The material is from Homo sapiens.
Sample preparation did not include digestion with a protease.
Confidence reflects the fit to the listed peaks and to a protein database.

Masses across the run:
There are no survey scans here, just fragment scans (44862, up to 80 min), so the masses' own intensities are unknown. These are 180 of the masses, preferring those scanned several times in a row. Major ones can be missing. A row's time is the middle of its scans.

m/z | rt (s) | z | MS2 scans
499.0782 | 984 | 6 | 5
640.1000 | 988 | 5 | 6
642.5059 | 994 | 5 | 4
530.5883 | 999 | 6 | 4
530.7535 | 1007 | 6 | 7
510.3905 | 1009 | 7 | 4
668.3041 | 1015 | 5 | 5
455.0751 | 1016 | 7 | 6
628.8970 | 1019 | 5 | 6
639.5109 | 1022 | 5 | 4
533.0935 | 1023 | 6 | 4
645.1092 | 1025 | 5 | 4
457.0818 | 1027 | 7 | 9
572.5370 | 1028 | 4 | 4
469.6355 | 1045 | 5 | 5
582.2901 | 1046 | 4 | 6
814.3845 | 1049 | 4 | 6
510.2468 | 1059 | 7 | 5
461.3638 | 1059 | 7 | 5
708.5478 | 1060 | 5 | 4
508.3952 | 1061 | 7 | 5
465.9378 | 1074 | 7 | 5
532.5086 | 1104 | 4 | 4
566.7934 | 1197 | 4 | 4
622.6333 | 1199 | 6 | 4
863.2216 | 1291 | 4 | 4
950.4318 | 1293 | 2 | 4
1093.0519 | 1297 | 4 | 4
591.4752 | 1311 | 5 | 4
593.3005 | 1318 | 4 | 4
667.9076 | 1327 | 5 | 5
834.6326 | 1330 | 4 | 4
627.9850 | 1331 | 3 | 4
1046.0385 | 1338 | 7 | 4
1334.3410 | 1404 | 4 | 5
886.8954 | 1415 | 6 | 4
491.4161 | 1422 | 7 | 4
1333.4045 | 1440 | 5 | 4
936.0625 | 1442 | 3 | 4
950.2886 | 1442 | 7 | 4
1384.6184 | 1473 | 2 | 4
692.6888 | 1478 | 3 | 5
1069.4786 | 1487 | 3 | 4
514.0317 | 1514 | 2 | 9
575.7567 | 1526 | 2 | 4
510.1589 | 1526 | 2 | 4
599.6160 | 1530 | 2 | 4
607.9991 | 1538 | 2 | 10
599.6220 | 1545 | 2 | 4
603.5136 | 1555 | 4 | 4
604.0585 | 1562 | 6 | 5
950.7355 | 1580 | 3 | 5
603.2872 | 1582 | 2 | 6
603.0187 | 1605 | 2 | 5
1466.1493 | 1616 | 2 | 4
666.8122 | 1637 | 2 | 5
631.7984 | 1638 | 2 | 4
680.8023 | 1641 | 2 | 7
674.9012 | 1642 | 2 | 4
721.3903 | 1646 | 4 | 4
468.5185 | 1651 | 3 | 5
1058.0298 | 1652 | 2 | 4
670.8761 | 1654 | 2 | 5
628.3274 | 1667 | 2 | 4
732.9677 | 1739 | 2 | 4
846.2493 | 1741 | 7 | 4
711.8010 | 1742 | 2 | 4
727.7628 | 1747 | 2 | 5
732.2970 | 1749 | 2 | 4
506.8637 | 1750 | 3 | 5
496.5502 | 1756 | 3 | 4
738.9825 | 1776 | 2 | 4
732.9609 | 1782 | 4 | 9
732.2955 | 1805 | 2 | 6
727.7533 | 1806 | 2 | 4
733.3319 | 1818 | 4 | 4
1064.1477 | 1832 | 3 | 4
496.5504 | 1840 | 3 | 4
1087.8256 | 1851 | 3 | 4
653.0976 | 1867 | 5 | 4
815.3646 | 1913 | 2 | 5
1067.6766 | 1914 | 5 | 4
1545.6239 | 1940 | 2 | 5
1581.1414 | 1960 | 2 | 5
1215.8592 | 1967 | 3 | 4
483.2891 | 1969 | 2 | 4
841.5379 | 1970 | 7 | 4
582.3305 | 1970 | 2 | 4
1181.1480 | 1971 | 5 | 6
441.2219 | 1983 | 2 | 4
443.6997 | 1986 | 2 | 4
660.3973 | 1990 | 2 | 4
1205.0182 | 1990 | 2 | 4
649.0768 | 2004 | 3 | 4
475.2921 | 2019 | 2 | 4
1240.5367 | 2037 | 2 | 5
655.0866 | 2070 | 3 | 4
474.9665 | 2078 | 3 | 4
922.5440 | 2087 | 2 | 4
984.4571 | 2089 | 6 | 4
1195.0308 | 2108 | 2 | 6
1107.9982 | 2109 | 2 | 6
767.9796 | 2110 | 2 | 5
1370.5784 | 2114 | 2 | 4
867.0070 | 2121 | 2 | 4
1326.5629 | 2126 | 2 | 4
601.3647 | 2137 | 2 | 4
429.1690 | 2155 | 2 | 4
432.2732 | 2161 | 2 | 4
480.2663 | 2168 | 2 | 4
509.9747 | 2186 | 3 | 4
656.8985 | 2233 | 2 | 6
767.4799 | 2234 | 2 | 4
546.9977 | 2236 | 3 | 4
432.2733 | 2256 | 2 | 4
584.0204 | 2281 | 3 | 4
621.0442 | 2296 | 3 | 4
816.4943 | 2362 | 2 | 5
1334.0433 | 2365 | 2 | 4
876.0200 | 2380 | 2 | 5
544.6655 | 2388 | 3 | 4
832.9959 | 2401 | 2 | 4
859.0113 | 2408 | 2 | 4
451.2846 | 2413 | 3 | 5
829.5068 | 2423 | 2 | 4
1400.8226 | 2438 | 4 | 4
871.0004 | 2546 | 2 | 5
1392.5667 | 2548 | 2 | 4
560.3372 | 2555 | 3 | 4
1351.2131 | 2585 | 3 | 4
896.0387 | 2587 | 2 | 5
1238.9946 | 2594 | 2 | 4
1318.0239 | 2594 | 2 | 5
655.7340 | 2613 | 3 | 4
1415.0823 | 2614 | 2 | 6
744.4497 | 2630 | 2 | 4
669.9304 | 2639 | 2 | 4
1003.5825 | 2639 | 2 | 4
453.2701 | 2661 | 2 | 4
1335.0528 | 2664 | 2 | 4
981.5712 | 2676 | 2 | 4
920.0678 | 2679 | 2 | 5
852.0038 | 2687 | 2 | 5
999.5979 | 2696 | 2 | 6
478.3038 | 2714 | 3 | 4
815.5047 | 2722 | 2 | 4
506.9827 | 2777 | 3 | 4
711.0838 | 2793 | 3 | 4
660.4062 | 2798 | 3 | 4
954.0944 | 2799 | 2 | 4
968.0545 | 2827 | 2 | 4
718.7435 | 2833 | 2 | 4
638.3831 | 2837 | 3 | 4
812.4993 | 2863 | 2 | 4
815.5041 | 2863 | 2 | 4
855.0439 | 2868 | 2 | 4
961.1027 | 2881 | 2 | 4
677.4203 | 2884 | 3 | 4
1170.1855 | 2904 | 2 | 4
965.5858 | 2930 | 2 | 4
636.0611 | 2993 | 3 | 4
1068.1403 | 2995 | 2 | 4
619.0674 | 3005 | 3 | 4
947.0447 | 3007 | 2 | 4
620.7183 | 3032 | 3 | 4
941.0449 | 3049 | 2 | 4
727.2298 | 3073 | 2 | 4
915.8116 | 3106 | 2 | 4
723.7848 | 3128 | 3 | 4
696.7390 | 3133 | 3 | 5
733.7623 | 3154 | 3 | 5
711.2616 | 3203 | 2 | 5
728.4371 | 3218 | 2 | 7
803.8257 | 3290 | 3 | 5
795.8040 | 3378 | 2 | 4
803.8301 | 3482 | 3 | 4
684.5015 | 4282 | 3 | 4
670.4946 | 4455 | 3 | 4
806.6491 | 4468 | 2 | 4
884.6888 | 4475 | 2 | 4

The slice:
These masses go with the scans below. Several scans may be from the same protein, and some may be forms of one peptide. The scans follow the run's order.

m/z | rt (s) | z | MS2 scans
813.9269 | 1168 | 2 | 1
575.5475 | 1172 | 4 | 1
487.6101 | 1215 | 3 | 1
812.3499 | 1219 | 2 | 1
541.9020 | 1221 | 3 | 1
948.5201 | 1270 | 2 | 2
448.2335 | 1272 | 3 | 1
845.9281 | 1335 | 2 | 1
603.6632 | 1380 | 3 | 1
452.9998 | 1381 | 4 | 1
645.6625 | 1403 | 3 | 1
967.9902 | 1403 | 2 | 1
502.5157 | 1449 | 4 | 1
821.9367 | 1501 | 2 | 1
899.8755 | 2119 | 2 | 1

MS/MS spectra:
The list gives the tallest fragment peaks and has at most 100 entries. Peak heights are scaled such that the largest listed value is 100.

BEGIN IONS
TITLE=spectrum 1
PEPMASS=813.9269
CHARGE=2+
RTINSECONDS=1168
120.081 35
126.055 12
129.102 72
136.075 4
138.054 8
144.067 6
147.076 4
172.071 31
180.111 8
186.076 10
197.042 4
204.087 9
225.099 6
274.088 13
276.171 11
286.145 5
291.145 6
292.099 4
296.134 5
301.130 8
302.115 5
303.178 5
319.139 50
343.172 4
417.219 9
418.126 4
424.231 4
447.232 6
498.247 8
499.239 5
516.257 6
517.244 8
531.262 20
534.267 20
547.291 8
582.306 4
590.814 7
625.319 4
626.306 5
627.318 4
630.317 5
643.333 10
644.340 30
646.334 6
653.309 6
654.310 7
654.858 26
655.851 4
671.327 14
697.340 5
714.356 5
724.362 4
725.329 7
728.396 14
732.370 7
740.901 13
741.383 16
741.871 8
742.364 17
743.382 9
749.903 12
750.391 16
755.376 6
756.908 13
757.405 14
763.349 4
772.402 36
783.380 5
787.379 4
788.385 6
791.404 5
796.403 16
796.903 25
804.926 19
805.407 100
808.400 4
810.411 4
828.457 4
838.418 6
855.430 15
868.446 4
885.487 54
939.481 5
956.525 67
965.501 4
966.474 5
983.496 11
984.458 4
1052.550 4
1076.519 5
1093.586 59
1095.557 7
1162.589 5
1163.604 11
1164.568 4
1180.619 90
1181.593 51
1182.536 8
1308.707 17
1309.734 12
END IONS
Best match: NGFKSHALQLNNRQ (prob. 0.99)
Protein: Complement C4-A (C4A, P0C0L4) (or a close relative)
Interpreted peaks:
147.08 y1+
303.18 y2+
417.22 y3+
531.26 y4+
644.34 y5+
772.40 y6+
885.49 y7+
956.53 y8+
1093.59 y9+
547.29 y9++
1180.62 y10+
590.81 y10++
1308.71 y11+
654.86 y11++
728.40 y12++
756.91 y13++
172.07 b2+
319.14 b3+
447.23 b4+
534.27 b5+
671.33 b6+
742.36 b7+
855.43 b8+
983.50 b9+
740.90 b13++
286.15 y2-NH3+
627.32 y5-NH3+
755.38 y6-NH3+
868.45 y7-NH3+
1162.59 y10-H2O+
1163.60 y10-NH3+
582.31 y10-NH3++
646.33 y11-NH3++
301.13 b3-H2O+
302.12 b3-NH3+
516.26 b5-H2O+
517.24 b5-NH3+
653.31 b6-H2O+
654.31 b6-NH3+
724.36 b7-H2O+
725.33 b7-NH3+
838.42 b8-NH3+
965.50 b9-H2O+
966.47 b9-NH3+
732.37 b13-NH3++
291.15 a3+
643.33 a6+
804.93 precursor-H2O++
805.41 precursor-NH3++
225.10 int SH
276.17 int FK
296.13 int SHA
424.23 int KSHA
120.08 imm F
757.41 y13++ M+1

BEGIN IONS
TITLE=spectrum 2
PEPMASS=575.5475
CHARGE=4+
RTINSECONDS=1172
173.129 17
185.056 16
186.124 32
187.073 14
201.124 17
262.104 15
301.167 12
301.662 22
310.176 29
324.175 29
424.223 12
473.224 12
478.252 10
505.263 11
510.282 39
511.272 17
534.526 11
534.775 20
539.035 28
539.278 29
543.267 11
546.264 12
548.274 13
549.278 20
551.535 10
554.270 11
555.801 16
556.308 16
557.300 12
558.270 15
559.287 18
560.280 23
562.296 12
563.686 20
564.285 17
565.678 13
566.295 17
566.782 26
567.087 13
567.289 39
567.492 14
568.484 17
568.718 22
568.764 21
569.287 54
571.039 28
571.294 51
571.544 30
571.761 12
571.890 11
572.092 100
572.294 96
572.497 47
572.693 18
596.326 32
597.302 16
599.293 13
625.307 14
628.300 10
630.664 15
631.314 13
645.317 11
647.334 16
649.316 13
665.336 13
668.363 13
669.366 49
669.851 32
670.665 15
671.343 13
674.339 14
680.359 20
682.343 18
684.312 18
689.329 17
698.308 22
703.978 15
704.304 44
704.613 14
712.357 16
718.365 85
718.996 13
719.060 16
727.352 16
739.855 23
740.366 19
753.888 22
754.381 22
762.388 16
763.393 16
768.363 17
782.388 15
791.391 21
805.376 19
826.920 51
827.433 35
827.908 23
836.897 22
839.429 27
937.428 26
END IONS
Best match: QRPGAHAEDARGTLPGRVPADQ (prob. 0.90)
Protein: Tyrosine-protein phosphatase non-receptor type 18 (PTPN18, Q99952)
Interpreted peaks:
262.10 y2+
839.43 y8+
555.80 y11++
669.37 y13++
791.39 y15++
826.92 y16++
597.30 y17+++
510.28 b5+
647.33 b6+
324.18 b6++
718.37 b7+
674.34 b13++
782.39 y15-H2O++
665.34 b13-H2O++
571.04 precursor-H2O++++
571.29 precursor-NH3++++
571.54 precursor-NH3++++ M+1

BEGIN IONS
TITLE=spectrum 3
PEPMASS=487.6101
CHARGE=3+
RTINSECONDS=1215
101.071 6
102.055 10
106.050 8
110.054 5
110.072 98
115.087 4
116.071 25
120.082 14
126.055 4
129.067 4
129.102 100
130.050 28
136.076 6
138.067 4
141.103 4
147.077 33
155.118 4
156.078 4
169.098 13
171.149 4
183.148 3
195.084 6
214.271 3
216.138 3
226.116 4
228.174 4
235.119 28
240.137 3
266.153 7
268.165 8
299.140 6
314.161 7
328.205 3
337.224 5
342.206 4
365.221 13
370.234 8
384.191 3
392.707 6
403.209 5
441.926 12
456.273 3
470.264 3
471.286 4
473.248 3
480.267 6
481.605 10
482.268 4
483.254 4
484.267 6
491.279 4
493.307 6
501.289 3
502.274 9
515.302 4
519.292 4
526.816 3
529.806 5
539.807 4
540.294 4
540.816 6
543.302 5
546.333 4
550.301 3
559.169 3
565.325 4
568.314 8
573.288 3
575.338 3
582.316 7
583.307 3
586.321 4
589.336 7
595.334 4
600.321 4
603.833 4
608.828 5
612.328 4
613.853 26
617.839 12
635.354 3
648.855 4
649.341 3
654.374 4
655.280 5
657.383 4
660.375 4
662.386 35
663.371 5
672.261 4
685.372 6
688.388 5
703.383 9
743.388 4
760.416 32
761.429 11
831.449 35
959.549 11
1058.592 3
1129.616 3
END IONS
Best match: HPPAVKAGGMRIVQ (prob. 0.99)
Protein: Death-associated protein 1 (DAP, P51397)
Interpreted peaks:
147.08 y1+
703.38 y6+
760.42 y7+
831.45 y8+
959.55 y9+
480.27 y9++
529.81 y10++
565.33 y11++
613.85 y12++
662.39 y13++
441.93 y13+++
235.12 b2+
403.21 b4+
502.27 b5+
129.07 y1-H2O+
130.05 y1-NH3+
342.21 y3-NH3+
743.39 y7-NH3+
314.16 b3-H2O+
484.27 b5-H2O+
481.61 precursor-H2O+++
141.10 int PA-CO
169.10 int PA
268.17 int PAV
365.22 int PPAV
101.07 imm Q
110.07 imm H

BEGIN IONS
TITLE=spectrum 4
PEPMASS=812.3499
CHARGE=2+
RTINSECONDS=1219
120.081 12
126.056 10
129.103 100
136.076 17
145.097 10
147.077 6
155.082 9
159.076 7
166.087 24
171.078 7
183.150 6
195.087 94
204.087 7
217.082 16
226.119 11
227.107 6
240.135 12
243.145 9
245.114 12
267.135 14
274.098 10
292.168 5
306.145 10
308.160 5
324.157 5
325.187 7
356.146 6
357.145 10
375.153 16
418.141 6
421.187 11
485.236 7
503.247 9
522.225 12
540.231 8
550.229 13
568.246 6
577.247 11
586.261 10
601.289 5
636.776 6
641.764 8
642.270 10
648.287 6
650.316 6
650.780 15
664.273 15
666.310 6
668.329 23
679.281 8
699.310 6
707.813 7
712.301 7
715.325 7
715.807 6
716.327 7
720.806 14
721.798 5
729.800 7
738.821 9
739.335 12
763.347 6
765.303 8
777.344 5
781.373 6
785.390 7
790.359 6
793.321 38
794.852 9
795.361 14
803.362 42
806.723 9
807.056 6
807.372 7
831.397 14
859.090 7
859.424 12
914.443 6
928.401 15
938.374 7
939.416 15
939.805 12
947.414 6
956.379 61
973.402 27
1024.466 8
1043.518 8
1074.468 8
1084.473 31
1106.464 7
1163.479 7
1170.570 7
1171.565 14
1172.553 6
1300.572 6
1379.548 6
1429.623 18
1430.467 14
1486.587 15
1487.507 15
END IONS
Best match: HGPEENEYKSEGTF (prob. 0.99)
Protein: Mitochondrial antiviral-signaling protein (MAVS, Q7Z434)
Interpreted peaks:
166.09 y1+
267.14 y2+
324.16 y3+
540.23 y5+
668.33 y6+
831.40 y7+
1074.47 y9+
1429.62 y12+
195.09 b2+
421.19 b4+
550.23 b5+
664.27 b6+
793.32 b7+
956.38 b8+
1084.47 b9+
586.26 b10++
650.78 b11++
679.28 b12++
729.80 b13++
306.15 y3-H2O+
522.23 y5-H2O+
650.32 y6-H2O+
938.37 b8-H2O+
577.25 b10-H2O++
641.76 b11-H2O++
642.27 b11-NH3++
720.81 b13-H2O++
155.08 int GP
159.08 int GT
217.08 int SE
292.17 int YK
356.15 int PEE
375.15 int SEGT
120.08 imm F
136.08 imm Y

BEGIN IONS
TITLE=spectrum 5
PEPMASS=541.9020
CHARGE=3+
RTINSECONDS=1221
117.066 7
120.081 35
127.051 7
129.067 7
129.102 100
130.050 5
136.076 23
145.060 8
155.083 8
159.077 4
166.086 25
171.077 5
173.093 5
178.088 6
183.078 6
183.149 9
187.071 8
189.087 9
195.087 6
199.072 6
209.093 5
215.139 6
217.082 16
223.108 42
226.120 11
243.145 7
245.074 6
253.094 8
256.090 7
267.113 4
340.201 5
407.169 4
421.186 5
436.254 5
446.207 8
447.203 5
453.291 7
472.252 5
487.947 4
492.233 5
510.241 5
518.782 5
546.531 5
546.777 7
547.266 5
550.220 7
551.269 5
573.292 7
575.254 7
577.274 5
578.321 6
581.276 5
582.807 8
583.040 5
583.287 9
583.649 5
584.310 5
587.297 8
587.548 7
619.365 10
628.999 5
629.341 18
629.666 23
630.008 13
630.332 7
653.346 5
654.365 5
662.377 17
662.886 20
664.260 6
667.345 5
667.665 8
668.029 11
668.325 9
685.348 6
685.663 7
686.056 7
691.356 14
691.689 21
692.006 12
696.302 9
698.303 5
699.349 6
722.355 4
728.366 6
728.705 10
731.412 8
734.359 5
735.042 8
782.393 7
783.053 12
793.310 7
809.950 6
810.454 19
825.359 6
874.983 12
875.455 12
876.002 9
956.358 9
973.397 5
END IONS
Same neutral mass as scan 4, at another charge and at about the same time. The peaks in common include that scan's b2+, b4+, b5+, b6+, b7+, b8+, y1+ and y6+.
Best match: HGPEENEYKSEGTF (prob. 0.90)
Protein: Mitochondrial antiviral-signaling protein (MAVS, Q7Z434)
Interpreted peaks:
166.09 y1+
668.33 y6+
195.09 b2+
421.19 b4+
550.22 b5+
664.26 b6+
793.31 b7+
956.36 b8+
120.08 imm F
136.08 imm Y

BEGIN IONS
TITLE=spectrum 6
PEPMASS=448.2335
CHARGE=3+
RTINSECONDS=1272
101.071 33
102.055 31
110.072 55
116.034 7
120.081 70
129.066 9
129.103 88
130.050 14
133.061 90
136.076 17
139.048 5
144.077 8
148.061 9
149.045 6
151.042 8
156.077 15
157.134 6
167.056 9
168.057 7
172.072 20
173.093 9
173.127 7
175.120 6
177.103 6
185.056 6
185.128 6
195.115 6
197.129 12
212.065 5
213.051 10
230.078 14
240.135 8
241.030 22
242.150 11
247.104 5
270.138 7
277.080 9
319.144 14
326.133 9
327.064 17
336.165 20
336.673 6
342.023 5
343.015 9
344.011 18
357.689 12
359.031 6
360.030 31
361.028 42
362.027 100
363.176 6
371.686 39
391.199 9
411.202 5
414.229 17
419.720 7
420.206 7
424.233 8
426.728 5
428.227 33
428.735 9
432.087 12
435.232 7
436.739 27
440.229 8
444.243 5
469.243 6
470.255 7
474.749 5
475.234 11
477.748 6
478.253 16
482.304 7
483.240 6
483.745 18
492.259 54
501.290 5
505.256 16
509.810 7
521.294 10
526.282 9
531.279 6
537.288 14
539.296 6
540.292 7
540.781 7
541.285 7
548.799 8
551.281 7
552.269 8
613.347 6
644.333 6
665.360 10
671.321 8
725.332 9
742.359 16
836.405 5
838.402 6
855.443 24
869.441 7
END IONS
Relative to scan 1, this peptide measures about 284.16 Da lighter. Recurring here: that scan's b2+, b3+, b6+, b7+ and b8+. Moved by the same mass: scan 1's y3+ to 133.06 (y1+ here), y4+ to 247.10 (y2+ here).
Best match: NGFKSHALQLNN (prob. 0.99)
Protein: Complement C4-A (C4A, P0C0L4) (or a close relative)
Interpreted peaks:
133.06 y1+
247.10 y2+
172.07 b2+
319.14 b3+
671.32 b6+
336.17 b6++
742.36 b7+
371.69 b7++
855.44 b8+
428.23 b8++
492.26 b9++
548.80 b10++
116.03 y1-NH3+
230.08 y2-NH3+
725.33 b7-NH3+
363.18 b7-NH3++
419.72 b8-NH3++
483.75 b9-NH3++
540.29 b10-NH3++
144.08 a2+
424.23 int KSHA
101.07 imm Q
110.07 imm H
120.08 imm F

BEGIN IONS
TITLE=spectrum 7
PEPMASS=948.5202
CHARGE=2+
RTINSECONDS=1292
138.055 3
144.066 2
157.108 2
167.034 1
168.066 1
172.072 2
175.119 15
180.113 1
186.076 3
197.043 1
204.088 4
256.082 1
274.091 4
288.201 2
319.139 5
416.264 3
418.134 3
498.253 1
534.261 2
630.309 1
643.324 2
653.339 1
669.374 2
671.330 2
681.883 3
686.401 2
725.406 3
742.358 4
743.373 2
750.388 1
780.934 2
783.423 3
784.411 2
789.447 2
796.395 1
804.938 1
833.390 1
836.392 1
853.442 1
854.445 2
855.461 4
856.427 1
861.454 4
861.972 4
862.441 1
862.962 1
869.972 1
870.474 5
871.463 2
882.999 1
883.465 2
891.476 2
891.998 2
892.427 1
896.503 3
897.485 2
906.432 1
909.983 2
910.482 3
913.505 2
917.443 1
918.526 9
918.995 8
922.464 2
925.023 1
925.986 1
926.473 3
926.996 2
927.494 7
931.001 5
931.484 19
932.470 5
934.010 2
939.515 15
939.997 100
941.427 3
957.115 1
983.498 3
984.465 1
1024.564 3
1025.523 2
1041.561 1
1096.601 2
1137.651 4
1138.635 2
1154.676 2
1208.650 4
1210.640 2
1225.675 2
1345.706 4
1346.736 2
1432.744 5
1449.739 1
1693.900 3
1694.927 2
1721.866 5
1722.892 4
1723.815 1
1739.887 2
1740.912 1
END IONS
Against scan 1, this peptide measures about 269.19 Da heavier. Shared peaks include scan 1's b2+, b3+, b5+, b6+, b7+ and b9+. Shifted by that mass, divided by the ion's charge: scan 1's y1+ to 416.26 (y3+ here), y3+ to 686.40 (y5+ here), y7+ to 1154.68 (y9+ here), y9++ to 681.88 (y11++ here), y10++ to 725.41 (y12++ here).
Best match: NGFKSHALQLNNRQIR (prob. 0.99)
Protein: Complement C4-A (C4A, P0C0L4) (or a close relative)
Interpreted peaks:
175.12 y1+
288.20 y2+
416.26 y3+
686.40 y5+
1154.68 y9+
681.88 y11++
725.41 y12++
789.45 y13++
172.07 b2+
319.14 b3+
534.26 b5+
671.33 b6+
742.36 b7+
855.46 b8+
983.50 b9+
1096.60 b10+
1210.64 b11+
861.45 b15++
157.11 y1-H2O+
669.37 y5-NH3+
783.42 y6-NH3+
896.50 y7-NH3+
1024.56 y8-NH3+
1137.65 y9-NH3+
780.93 y13-NH3++
883.00 y15-NH3++
796.40 b14-NH3++
939.52 precursor-H2O++
940.00 precursor-NH3++

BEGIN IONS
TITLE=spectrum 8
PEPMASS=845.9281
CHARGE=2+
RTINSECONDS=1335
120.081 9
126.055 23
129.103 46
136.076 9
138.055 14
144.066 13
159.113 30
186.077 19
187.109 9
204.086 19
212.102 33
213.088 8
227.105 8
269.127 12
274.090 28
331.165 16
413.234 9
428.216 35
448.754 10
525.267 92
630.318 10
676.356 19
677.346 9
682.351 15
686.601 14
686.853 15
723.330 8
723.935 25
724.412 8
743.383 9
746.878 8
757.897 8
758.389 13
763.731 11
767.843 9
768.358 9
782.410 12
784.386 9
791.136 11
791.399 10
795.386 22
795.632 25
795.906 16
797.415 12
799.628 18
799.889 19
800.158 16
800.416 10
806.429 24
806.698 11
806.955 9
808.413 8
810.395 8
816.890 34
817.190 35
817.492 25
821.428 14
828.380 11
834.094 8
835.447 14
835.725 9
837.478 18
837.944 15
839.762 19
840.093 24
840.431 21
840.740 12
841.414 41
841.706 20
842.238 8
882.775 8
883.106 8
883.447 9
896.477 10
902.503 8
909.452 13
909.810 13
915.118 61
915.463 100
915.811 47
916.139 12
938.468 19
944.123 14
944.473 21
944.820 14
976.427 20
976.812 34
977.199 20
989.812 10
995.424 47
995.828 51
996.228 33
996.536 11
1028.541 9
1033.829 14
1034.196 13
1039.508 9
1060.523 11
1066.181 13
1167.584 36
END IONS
Best match: CGPGSPPVLTPGSLPPSQ (prob. 0.90)
Protein: Growth factor receptor-bound protein 10 (GRB10, Q13322)
Interpreted peaks:
331.17 y3+
428.22 y4+
782.41 y8+
883.45 y9+
996.54 y10+
808.41 b9+
909.45 b10+

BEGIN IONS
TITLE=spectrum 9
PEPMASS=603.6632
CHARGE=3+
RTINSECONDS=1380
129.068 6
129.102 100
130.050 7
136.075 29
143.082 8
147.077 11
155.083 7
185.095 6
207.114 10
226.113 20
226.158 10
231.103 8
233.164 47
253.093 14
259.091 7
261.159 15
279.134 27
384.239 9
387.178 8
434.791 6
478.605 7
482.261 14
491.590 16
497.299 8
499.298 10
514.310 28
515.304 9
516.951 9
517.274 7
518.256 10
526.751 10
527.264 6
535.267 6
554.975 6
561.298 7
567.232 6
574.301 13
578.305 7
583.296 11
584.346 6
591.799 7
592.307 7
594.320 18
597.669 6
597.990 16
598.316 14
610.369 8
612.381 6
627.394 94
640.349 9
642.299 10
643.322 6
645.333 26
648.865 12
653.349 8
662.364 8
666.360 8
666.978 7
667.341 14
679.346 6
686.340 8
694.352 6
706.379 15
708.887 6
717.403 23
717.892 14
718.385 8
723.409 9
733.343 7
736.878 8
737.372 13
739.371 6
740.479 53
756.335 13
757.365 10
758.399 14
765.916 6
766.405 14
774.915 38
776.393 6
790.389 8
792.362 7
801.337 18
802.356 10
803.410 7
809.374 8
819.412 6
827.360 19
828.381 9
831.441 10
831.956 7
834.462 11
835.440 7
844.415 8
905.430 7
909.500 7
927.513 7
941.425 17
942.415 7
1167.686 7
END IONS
Best match: FLDHENANKILNRPK (prob. 0.99)
Protein: Coagulation factor IX (F9, P00740)
Interpreted peaks:
514.31 y4+
627.39 y5+
740.48 y6+
434.79 y7++
1167.69 y10+
584.35 y10++
648.87 y11++
717.40 y12++
478.61 y12+++
774.92 y13++
516.95 y13+++
261.16 b2+
642.30 b5+
756.34 b6+
827.36 b7+
941.43 b8+
535.27 b9++
591.80 b10++
831.96 b14++
129.10 y1-H2O+
610.37 y5-NH3+
640.35 y11-NH3++
708.89 y12-NH3++
765.92 y13-H2O++
766.41 y13-NH3++
526.75 b9-NH3++
583.30 b10-NH3++
233.16 a2+
597.67 precursor-H2O+++
597.99 precursor-NH3+++
384.24 int LNR

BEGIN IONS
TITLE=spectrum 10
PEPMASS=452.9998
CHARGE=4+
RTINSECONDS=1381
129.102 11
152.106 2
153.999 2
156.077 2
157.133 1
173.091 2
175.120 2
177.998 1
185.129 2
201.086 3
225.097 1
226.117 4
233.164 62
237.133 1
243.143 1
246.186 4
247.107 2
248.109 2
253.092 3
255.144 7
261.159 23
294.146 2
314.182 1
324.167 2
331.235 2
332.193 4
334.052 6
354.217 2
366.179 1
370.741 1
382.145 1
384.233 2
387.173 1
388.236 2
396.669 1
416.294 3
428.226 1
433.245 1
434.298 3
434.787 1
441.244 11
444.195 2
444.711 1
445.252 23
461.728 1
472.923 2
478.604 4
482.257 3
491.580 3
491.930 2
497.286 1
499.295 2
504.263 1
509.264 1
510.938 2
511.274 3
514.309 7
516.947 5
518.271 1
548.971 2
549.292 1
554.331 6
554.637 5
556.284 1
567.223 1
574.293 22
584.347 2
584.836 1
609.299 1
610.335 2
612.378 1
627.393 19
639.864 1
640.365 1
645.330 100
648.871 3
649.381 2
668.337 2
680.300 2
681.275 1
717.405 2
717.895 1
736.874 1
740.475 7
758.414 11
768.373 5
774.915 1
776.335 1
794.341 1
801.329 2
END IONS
The same neutral mass as scan 9, in a different charge state and at about the same time. Recurring here: that scan's y6+, y7++, y10++, y11++, y12++, y12+++, y13++ and y13+++.
Best match: FLDHENANKILNRPK (prob. 0.99)
Protein: Coagulation factor IX (F9, P00740)
Interpreted peaks:
514.31 y4+
627.39 y5+
740.48 y6+
370.74 y6++
434.79 y7++
584.35 y10++
648.87 y11++
717.41 y12++
478.60 y12+++
774.92 y13++
516.95 y13+++
554.64 y14+++
261.16 b2+
129.10 y1-H2O+
497.29 y4-NH3+
639.86 y11-H2O++
640.37 y11-NH3++
233.16 a2+
314.18 int ANK
366.18 int LDH
384.23 int LNR
428.23 int NANK

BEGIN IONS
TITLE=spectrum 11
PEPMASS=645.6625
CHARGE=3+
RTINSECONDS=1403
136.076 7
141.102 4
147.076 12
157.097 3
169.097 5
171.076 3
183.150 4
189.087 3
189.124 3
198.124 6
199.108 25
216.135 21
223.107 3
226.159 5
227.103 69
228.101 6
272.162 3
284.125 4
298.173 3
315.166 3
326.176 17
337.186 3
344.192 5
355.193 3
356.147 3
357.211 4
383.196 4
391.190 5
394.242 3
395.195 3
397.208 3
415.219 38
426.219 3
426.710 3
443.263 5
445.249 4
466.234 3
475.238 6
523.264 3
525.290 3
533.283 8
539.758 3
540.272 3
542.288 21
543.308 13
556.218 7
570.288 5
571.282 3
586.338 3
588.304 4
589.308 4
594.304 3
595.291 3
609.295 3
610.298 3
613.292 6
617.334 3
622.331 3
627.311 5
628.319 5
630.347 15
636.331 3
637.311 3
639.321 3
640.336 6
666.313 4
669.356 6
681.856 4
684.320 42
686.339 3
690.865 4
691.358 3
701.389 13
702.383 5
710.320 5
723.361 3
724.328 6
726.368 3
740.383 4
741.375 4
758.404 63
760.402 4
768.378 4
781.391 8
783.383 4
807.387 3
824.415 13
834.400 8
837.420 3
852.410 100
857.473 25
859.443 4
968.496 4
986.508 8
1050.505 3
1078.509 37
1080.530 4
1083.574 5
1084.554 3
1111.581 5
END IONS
Best match: KPEEEAPAPEVGASKPEGI (prob. 0.99)
Protein: Vitronectin (VTN, P04004)
Interpreted peaks:
189.12 y2+
415.22 y4+
543.31 y5+
272.16 y5++
630.35 y6+
701.39 y7+
758.40 y8+
857.47 y9+
986.51 y10+
1083.57 y11+
542.29 y11++
726.37 y15++
226.16 b2+
355.19 b3+
613.29 b5+
684.32 b6+
391.19 b7++
852.41 b8+
426.71 b8++
475.24 b9++
1078.51 b10+
539.76 b10++
397.21 y4-H2O+
740.38 y8-H2O+
741.38 y8-NH3+
968.50 y10-H2O+
533.28 y11-H2O++
617.33 y13-H2O++
337.19 b3-H2O+
169.10 b3-H2O++
466.23 b4-H2O+
666.31 b6-H2O+
834.40 b8-H2O+
609.30 b12-NH3++
824.42 a8+
1050.51 a10+
157.10 int VG
198.12 int SK-H2O
199.11 int PE-CO
216.14 int SK
227.10 int PE
284.13 int PEG
315.17 int VGAS
344.19 int GASK
356.15 int PEE
383.20 int PEVG
395.20 int PAPE

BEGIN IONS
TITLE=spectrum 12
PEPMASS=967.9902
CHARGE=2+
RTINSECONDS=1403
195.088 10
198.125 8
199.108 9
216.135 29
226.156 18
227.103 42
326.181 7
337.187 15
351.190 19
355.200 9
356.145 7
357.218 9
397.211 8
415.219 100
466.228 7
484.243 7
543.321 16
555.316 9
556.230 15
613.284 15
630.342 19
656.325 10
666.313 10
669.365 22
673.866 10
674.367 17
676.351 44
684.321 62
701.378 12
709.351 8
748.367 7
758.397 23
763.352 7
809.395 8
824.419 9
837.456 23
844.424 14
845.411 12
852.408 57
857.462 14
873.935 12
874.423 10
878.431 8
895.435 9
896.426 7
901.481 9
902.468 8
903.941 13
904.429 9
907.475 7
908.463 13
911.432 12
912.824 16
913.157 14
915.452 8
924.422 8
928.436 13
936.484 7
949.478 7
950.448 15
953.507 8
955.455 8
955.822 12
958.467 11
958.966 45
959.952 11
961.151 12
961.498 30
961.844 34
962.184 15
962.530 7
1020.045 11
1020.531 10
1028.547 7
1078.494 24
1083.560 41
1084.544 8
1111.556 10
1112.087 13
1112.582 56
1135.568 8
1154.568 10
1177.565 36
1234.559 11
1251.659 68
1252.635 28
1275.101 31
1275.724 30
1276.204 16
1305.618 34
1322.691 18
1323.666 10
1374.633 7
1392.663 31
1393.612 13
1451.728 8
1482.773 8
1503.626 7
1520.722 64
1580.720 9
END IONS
Same neutral mass as scan 11, in a different charge state and at about the same time. Shared peaks include scan 11's b10+, y4+, y5+, y6+, y7+, y8+, y9+ and y11+.
Best match: KPEEEAPAPEVGASKPEGI (prob. 0.99)
Protein: Vitronectin (VTN, P04004)
Interpreted peaks:
415.22 y4+
543.32 y5+
630.34 y6+
701.38 y7+
758.40 y8+
857.46 y9+
1083.56 y11+
1251.66 y13+
1322.69 y14+
1451.73 y15+
903.94 y18++
226.16 b2+
355.20 b3+
484.24 b4+
613.28 b5+
684.32 b6+
852.41 b8+
949.48 b9+
1078.49 b10+
1177.57 b11+
1305.62 b13+
1392.66 b14+
809.40 b16++
873.94 b17++
397.21 y4-H2O+
895.44 y18-NH3++
337.19 b3-H2O+
466.23 b4-H2O+
666.31 b6-H2O+
763.35 b7-H2O+
1374.63 b14-H2O+
656.33 a6+
824.42 a8+
958.97 precursor-H2O++
198.13 int SK-H2O
199.11 int PE-CO
216.14 int SK
227.10 int PE
356.15 int PEE

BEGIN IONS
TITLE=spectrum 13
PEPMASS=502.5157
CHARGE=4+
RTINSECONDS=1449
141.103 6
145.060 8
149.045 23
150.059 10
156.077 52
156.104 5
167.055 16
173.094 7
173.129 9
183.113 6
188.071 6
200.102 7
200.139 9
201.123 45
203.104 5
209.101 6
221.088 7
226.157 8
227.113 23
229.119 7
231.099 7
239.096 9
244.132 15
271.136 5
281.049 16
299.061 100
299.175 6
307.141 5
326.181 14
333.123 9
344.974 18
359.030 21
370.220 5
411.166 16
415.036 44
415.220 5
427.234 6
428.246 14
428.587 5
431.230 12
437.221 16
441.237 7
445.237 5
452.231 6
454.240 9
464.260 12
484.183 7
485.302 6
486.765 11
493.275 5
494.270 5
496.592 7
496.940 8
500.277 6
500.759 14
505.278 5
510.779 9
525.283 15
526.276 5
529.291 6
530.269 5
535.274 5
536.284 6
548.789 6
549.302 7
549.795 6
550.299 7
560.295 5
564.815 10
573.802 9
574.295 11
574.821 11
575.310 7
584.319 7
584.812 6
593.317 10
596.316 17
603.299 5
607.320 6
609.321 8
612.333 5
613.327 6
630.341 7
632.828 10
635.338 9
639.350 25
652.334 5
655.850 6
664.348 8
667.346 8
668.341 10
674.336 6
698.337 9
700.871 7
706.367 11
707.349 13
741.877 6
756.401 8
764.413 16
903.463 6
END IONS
Best match: SGVIARGDKDFPPAAAQVAH (prob. 0.99)
Protein: Death-associated protein 1 (DAP, P51397)
Interpreted peaks:
156.08 y1+
227.11 y2+
326.18 y3+
454.24 y4+
525.28 y5+
596.32 y6+
667.35 y7+
764.41 y8+
431.23 y9++
145.06 b2+
244.13 b3+
428.25 b5+
756.40 b8+
573.80 b11++
415.22 b12+++
706.37 b14++
741.88 b15++
209.10 y2-H2O+
437.22 y4-NH3+
613.33 b12-H2O++
536.28 int PPAAAQ

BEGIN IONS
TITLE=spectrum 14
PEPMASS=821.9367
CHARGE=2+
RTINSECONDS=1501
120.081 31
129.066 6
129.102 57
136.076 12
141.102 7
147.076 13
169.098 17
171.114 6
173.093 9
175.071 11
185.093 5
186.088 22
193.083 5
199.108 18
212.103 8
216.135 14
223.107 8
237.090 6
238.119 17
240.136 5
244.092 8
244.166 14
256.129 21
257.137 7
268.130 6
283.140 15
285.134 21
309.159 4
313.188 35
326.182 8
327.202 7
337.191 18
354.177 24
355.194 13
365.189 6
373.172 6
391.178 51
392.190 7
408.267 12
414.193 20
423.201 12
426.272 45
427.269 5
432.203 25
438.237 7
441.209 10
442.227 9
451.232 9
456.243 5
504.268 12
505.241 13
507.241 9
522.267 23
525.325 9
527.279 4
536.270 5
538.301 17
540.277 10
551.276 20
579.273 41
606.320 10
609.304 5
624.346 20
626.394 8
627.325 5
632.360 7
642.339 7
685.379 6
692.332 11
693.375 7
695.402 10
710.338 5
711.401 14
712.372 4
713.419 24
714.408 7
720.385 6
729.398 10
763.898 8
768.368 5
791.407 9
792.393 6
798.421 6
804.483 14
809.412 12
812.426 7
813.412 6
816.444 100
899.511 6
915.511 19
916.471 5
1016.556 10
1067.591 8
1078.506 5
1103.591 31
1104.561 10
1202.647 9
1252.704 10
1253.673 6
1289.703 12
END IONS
Best match: ANPASVSTVPSKLPTSS (prob. 0.99)
Protein: Mitochondrial antiviral-signaling protein (MAVS, Q7Z434)
Interpreted peaks:
193.08 y2+
391.18 y4+
504.27 y5+
632.36 y6+
816.44 y8+
915.51 y9+
1016.56 y10+
1103.59 y11+
1202.65 y12+
1289.70 y13+
729.40 y15++
186.09 b2+
283.14 b3+
354.18 b4+
441.21 b5+
540.28 b6+
1252.70 b13+
175.07 y2-H2O+
373.17 y4-H2O+
798.42 y8-H2O+
720.39 y15-H2O++
423.20 b5-H2O+
522.27 b6-H2O+
609.30 b7-H2O+
710.34 b8-H2O+
809.41 b9-H2O+
326.18 a4+
813.41 precursor-NH3++
238.12 int PAS-H2O
256.13 int PAS
313.19 int PSK
355.19 int PASV
426.27 int PSKL
442.23 int PASVS

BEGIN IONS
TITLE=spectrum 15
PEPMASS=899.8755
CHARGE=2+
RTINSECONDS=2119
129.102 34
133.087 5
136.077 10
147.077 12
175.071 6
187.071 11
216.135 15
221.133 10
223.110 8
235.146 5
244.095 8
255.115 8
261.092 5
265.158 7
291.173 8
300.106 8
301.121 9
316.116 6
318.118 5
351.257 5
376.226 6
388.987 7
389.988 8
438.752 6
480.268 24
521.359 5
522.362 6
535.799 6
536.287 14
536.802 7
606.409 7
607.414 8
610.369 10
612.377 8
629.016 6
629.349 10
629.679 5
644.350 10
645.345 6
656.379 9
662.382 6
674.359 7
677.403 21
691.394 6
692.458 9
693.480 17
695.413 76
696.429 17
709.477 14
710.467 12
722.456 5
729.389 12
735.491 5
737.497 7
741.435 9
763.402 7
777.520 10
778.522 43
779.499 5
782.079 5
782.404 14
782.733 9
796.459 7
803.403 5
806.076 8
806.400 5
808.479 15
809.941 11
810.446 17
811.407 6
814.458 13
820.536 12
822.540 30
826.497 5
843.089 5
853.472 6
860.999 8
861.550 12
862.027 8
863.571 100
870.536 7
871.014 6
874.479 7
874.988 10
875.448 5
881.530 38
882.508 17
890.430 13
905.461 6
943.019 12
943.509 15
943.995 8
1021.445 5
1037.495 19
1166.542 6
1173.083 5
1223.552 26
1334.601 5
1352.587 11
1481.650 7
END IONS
Best match: EGMEEGEFSEAREDLA (prob. 0.90)
Protein: Tubulin alpha-3C chain (TUBA3C, P0DPH7) (or a close relative)
Interpreted peaks:
674.36 y6+
803.40 y7+
890.43 y8+
1037.50 y9+
1166.54 y10+
1223.55 y11+
1352.59 y12+
1481.65 y13+
187.07 b2+
318.12 b3+
1334.60 y12-H2O+
300.11 b3-H2O+

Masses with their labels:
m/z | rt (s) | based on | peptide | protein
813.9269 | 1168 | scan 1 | NGFKSHALQLNNRQ | C4A (or a close relative)
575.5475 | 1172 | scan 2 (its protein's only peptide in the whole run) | QRPGAHAEDARGTLPGRVPADQ | PTPN18 (rests on one peptide)
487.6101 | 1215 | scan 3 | HPPAVKAGGMRIVQ | DAP
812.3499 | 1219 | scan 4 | HGPEENEYKSEGTF | MAVS
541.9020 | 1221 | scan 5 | HGPEENEYKSEGTF | MAVS
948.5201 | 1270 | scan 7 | NGFKSHALQLNNRQIR | C4A (or a close relative)
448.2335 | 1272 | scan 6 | NGFKSHALQLNN | C4A (or a close relative)
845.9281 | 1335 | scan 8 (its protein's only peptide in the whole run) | CGPGSPPVLTPGSLPPSQ | GRB10 (rests on one peptide)
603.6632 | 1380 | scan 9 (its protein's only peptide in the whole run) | FLDHENANKILNRPK | F9 (rests on one peptide)
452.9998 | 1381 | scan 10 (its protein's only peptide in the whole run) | FLDHENANKILNRPK | F9 (rests on one peptide)
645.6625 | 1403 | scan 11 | KPEEEAPAPEVGASKPEGI | VTN
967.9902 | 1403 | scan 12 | KPEEEAPAPEVGASKPEGI | VTN
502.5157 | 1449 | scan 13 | SGVIARGDKDFPPAAAQVAH | DAP
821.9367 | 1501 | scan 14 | ANPASVSTVPSKLPTSS | MAVS
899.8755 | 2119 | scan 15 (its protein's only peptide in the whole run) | EGMEEGEFSEAREDLA | TUBA3C (or a close relative) (rests on one peptide)

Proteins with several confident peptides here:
- Scans 1, 6 and 7: 3 peptides of Complement C4-A (C4A, P0C0L4). These scans cover residues 1337-1352 of its 1744 residues. Each could also come from a close relative.
- Scans 3 and 13: 2 peptides of Death-associated protein 1 (DAP, P51397). These scans cover residues 15-28 and 60-79 of its 102 residues.
- Scans 4, 5 and 14: 2 peptides of Mitochondrial antiviral-signaling protein (MAVS, Q7Z434). These scans cover residues 314-330 and 453-466 of its 540 residues.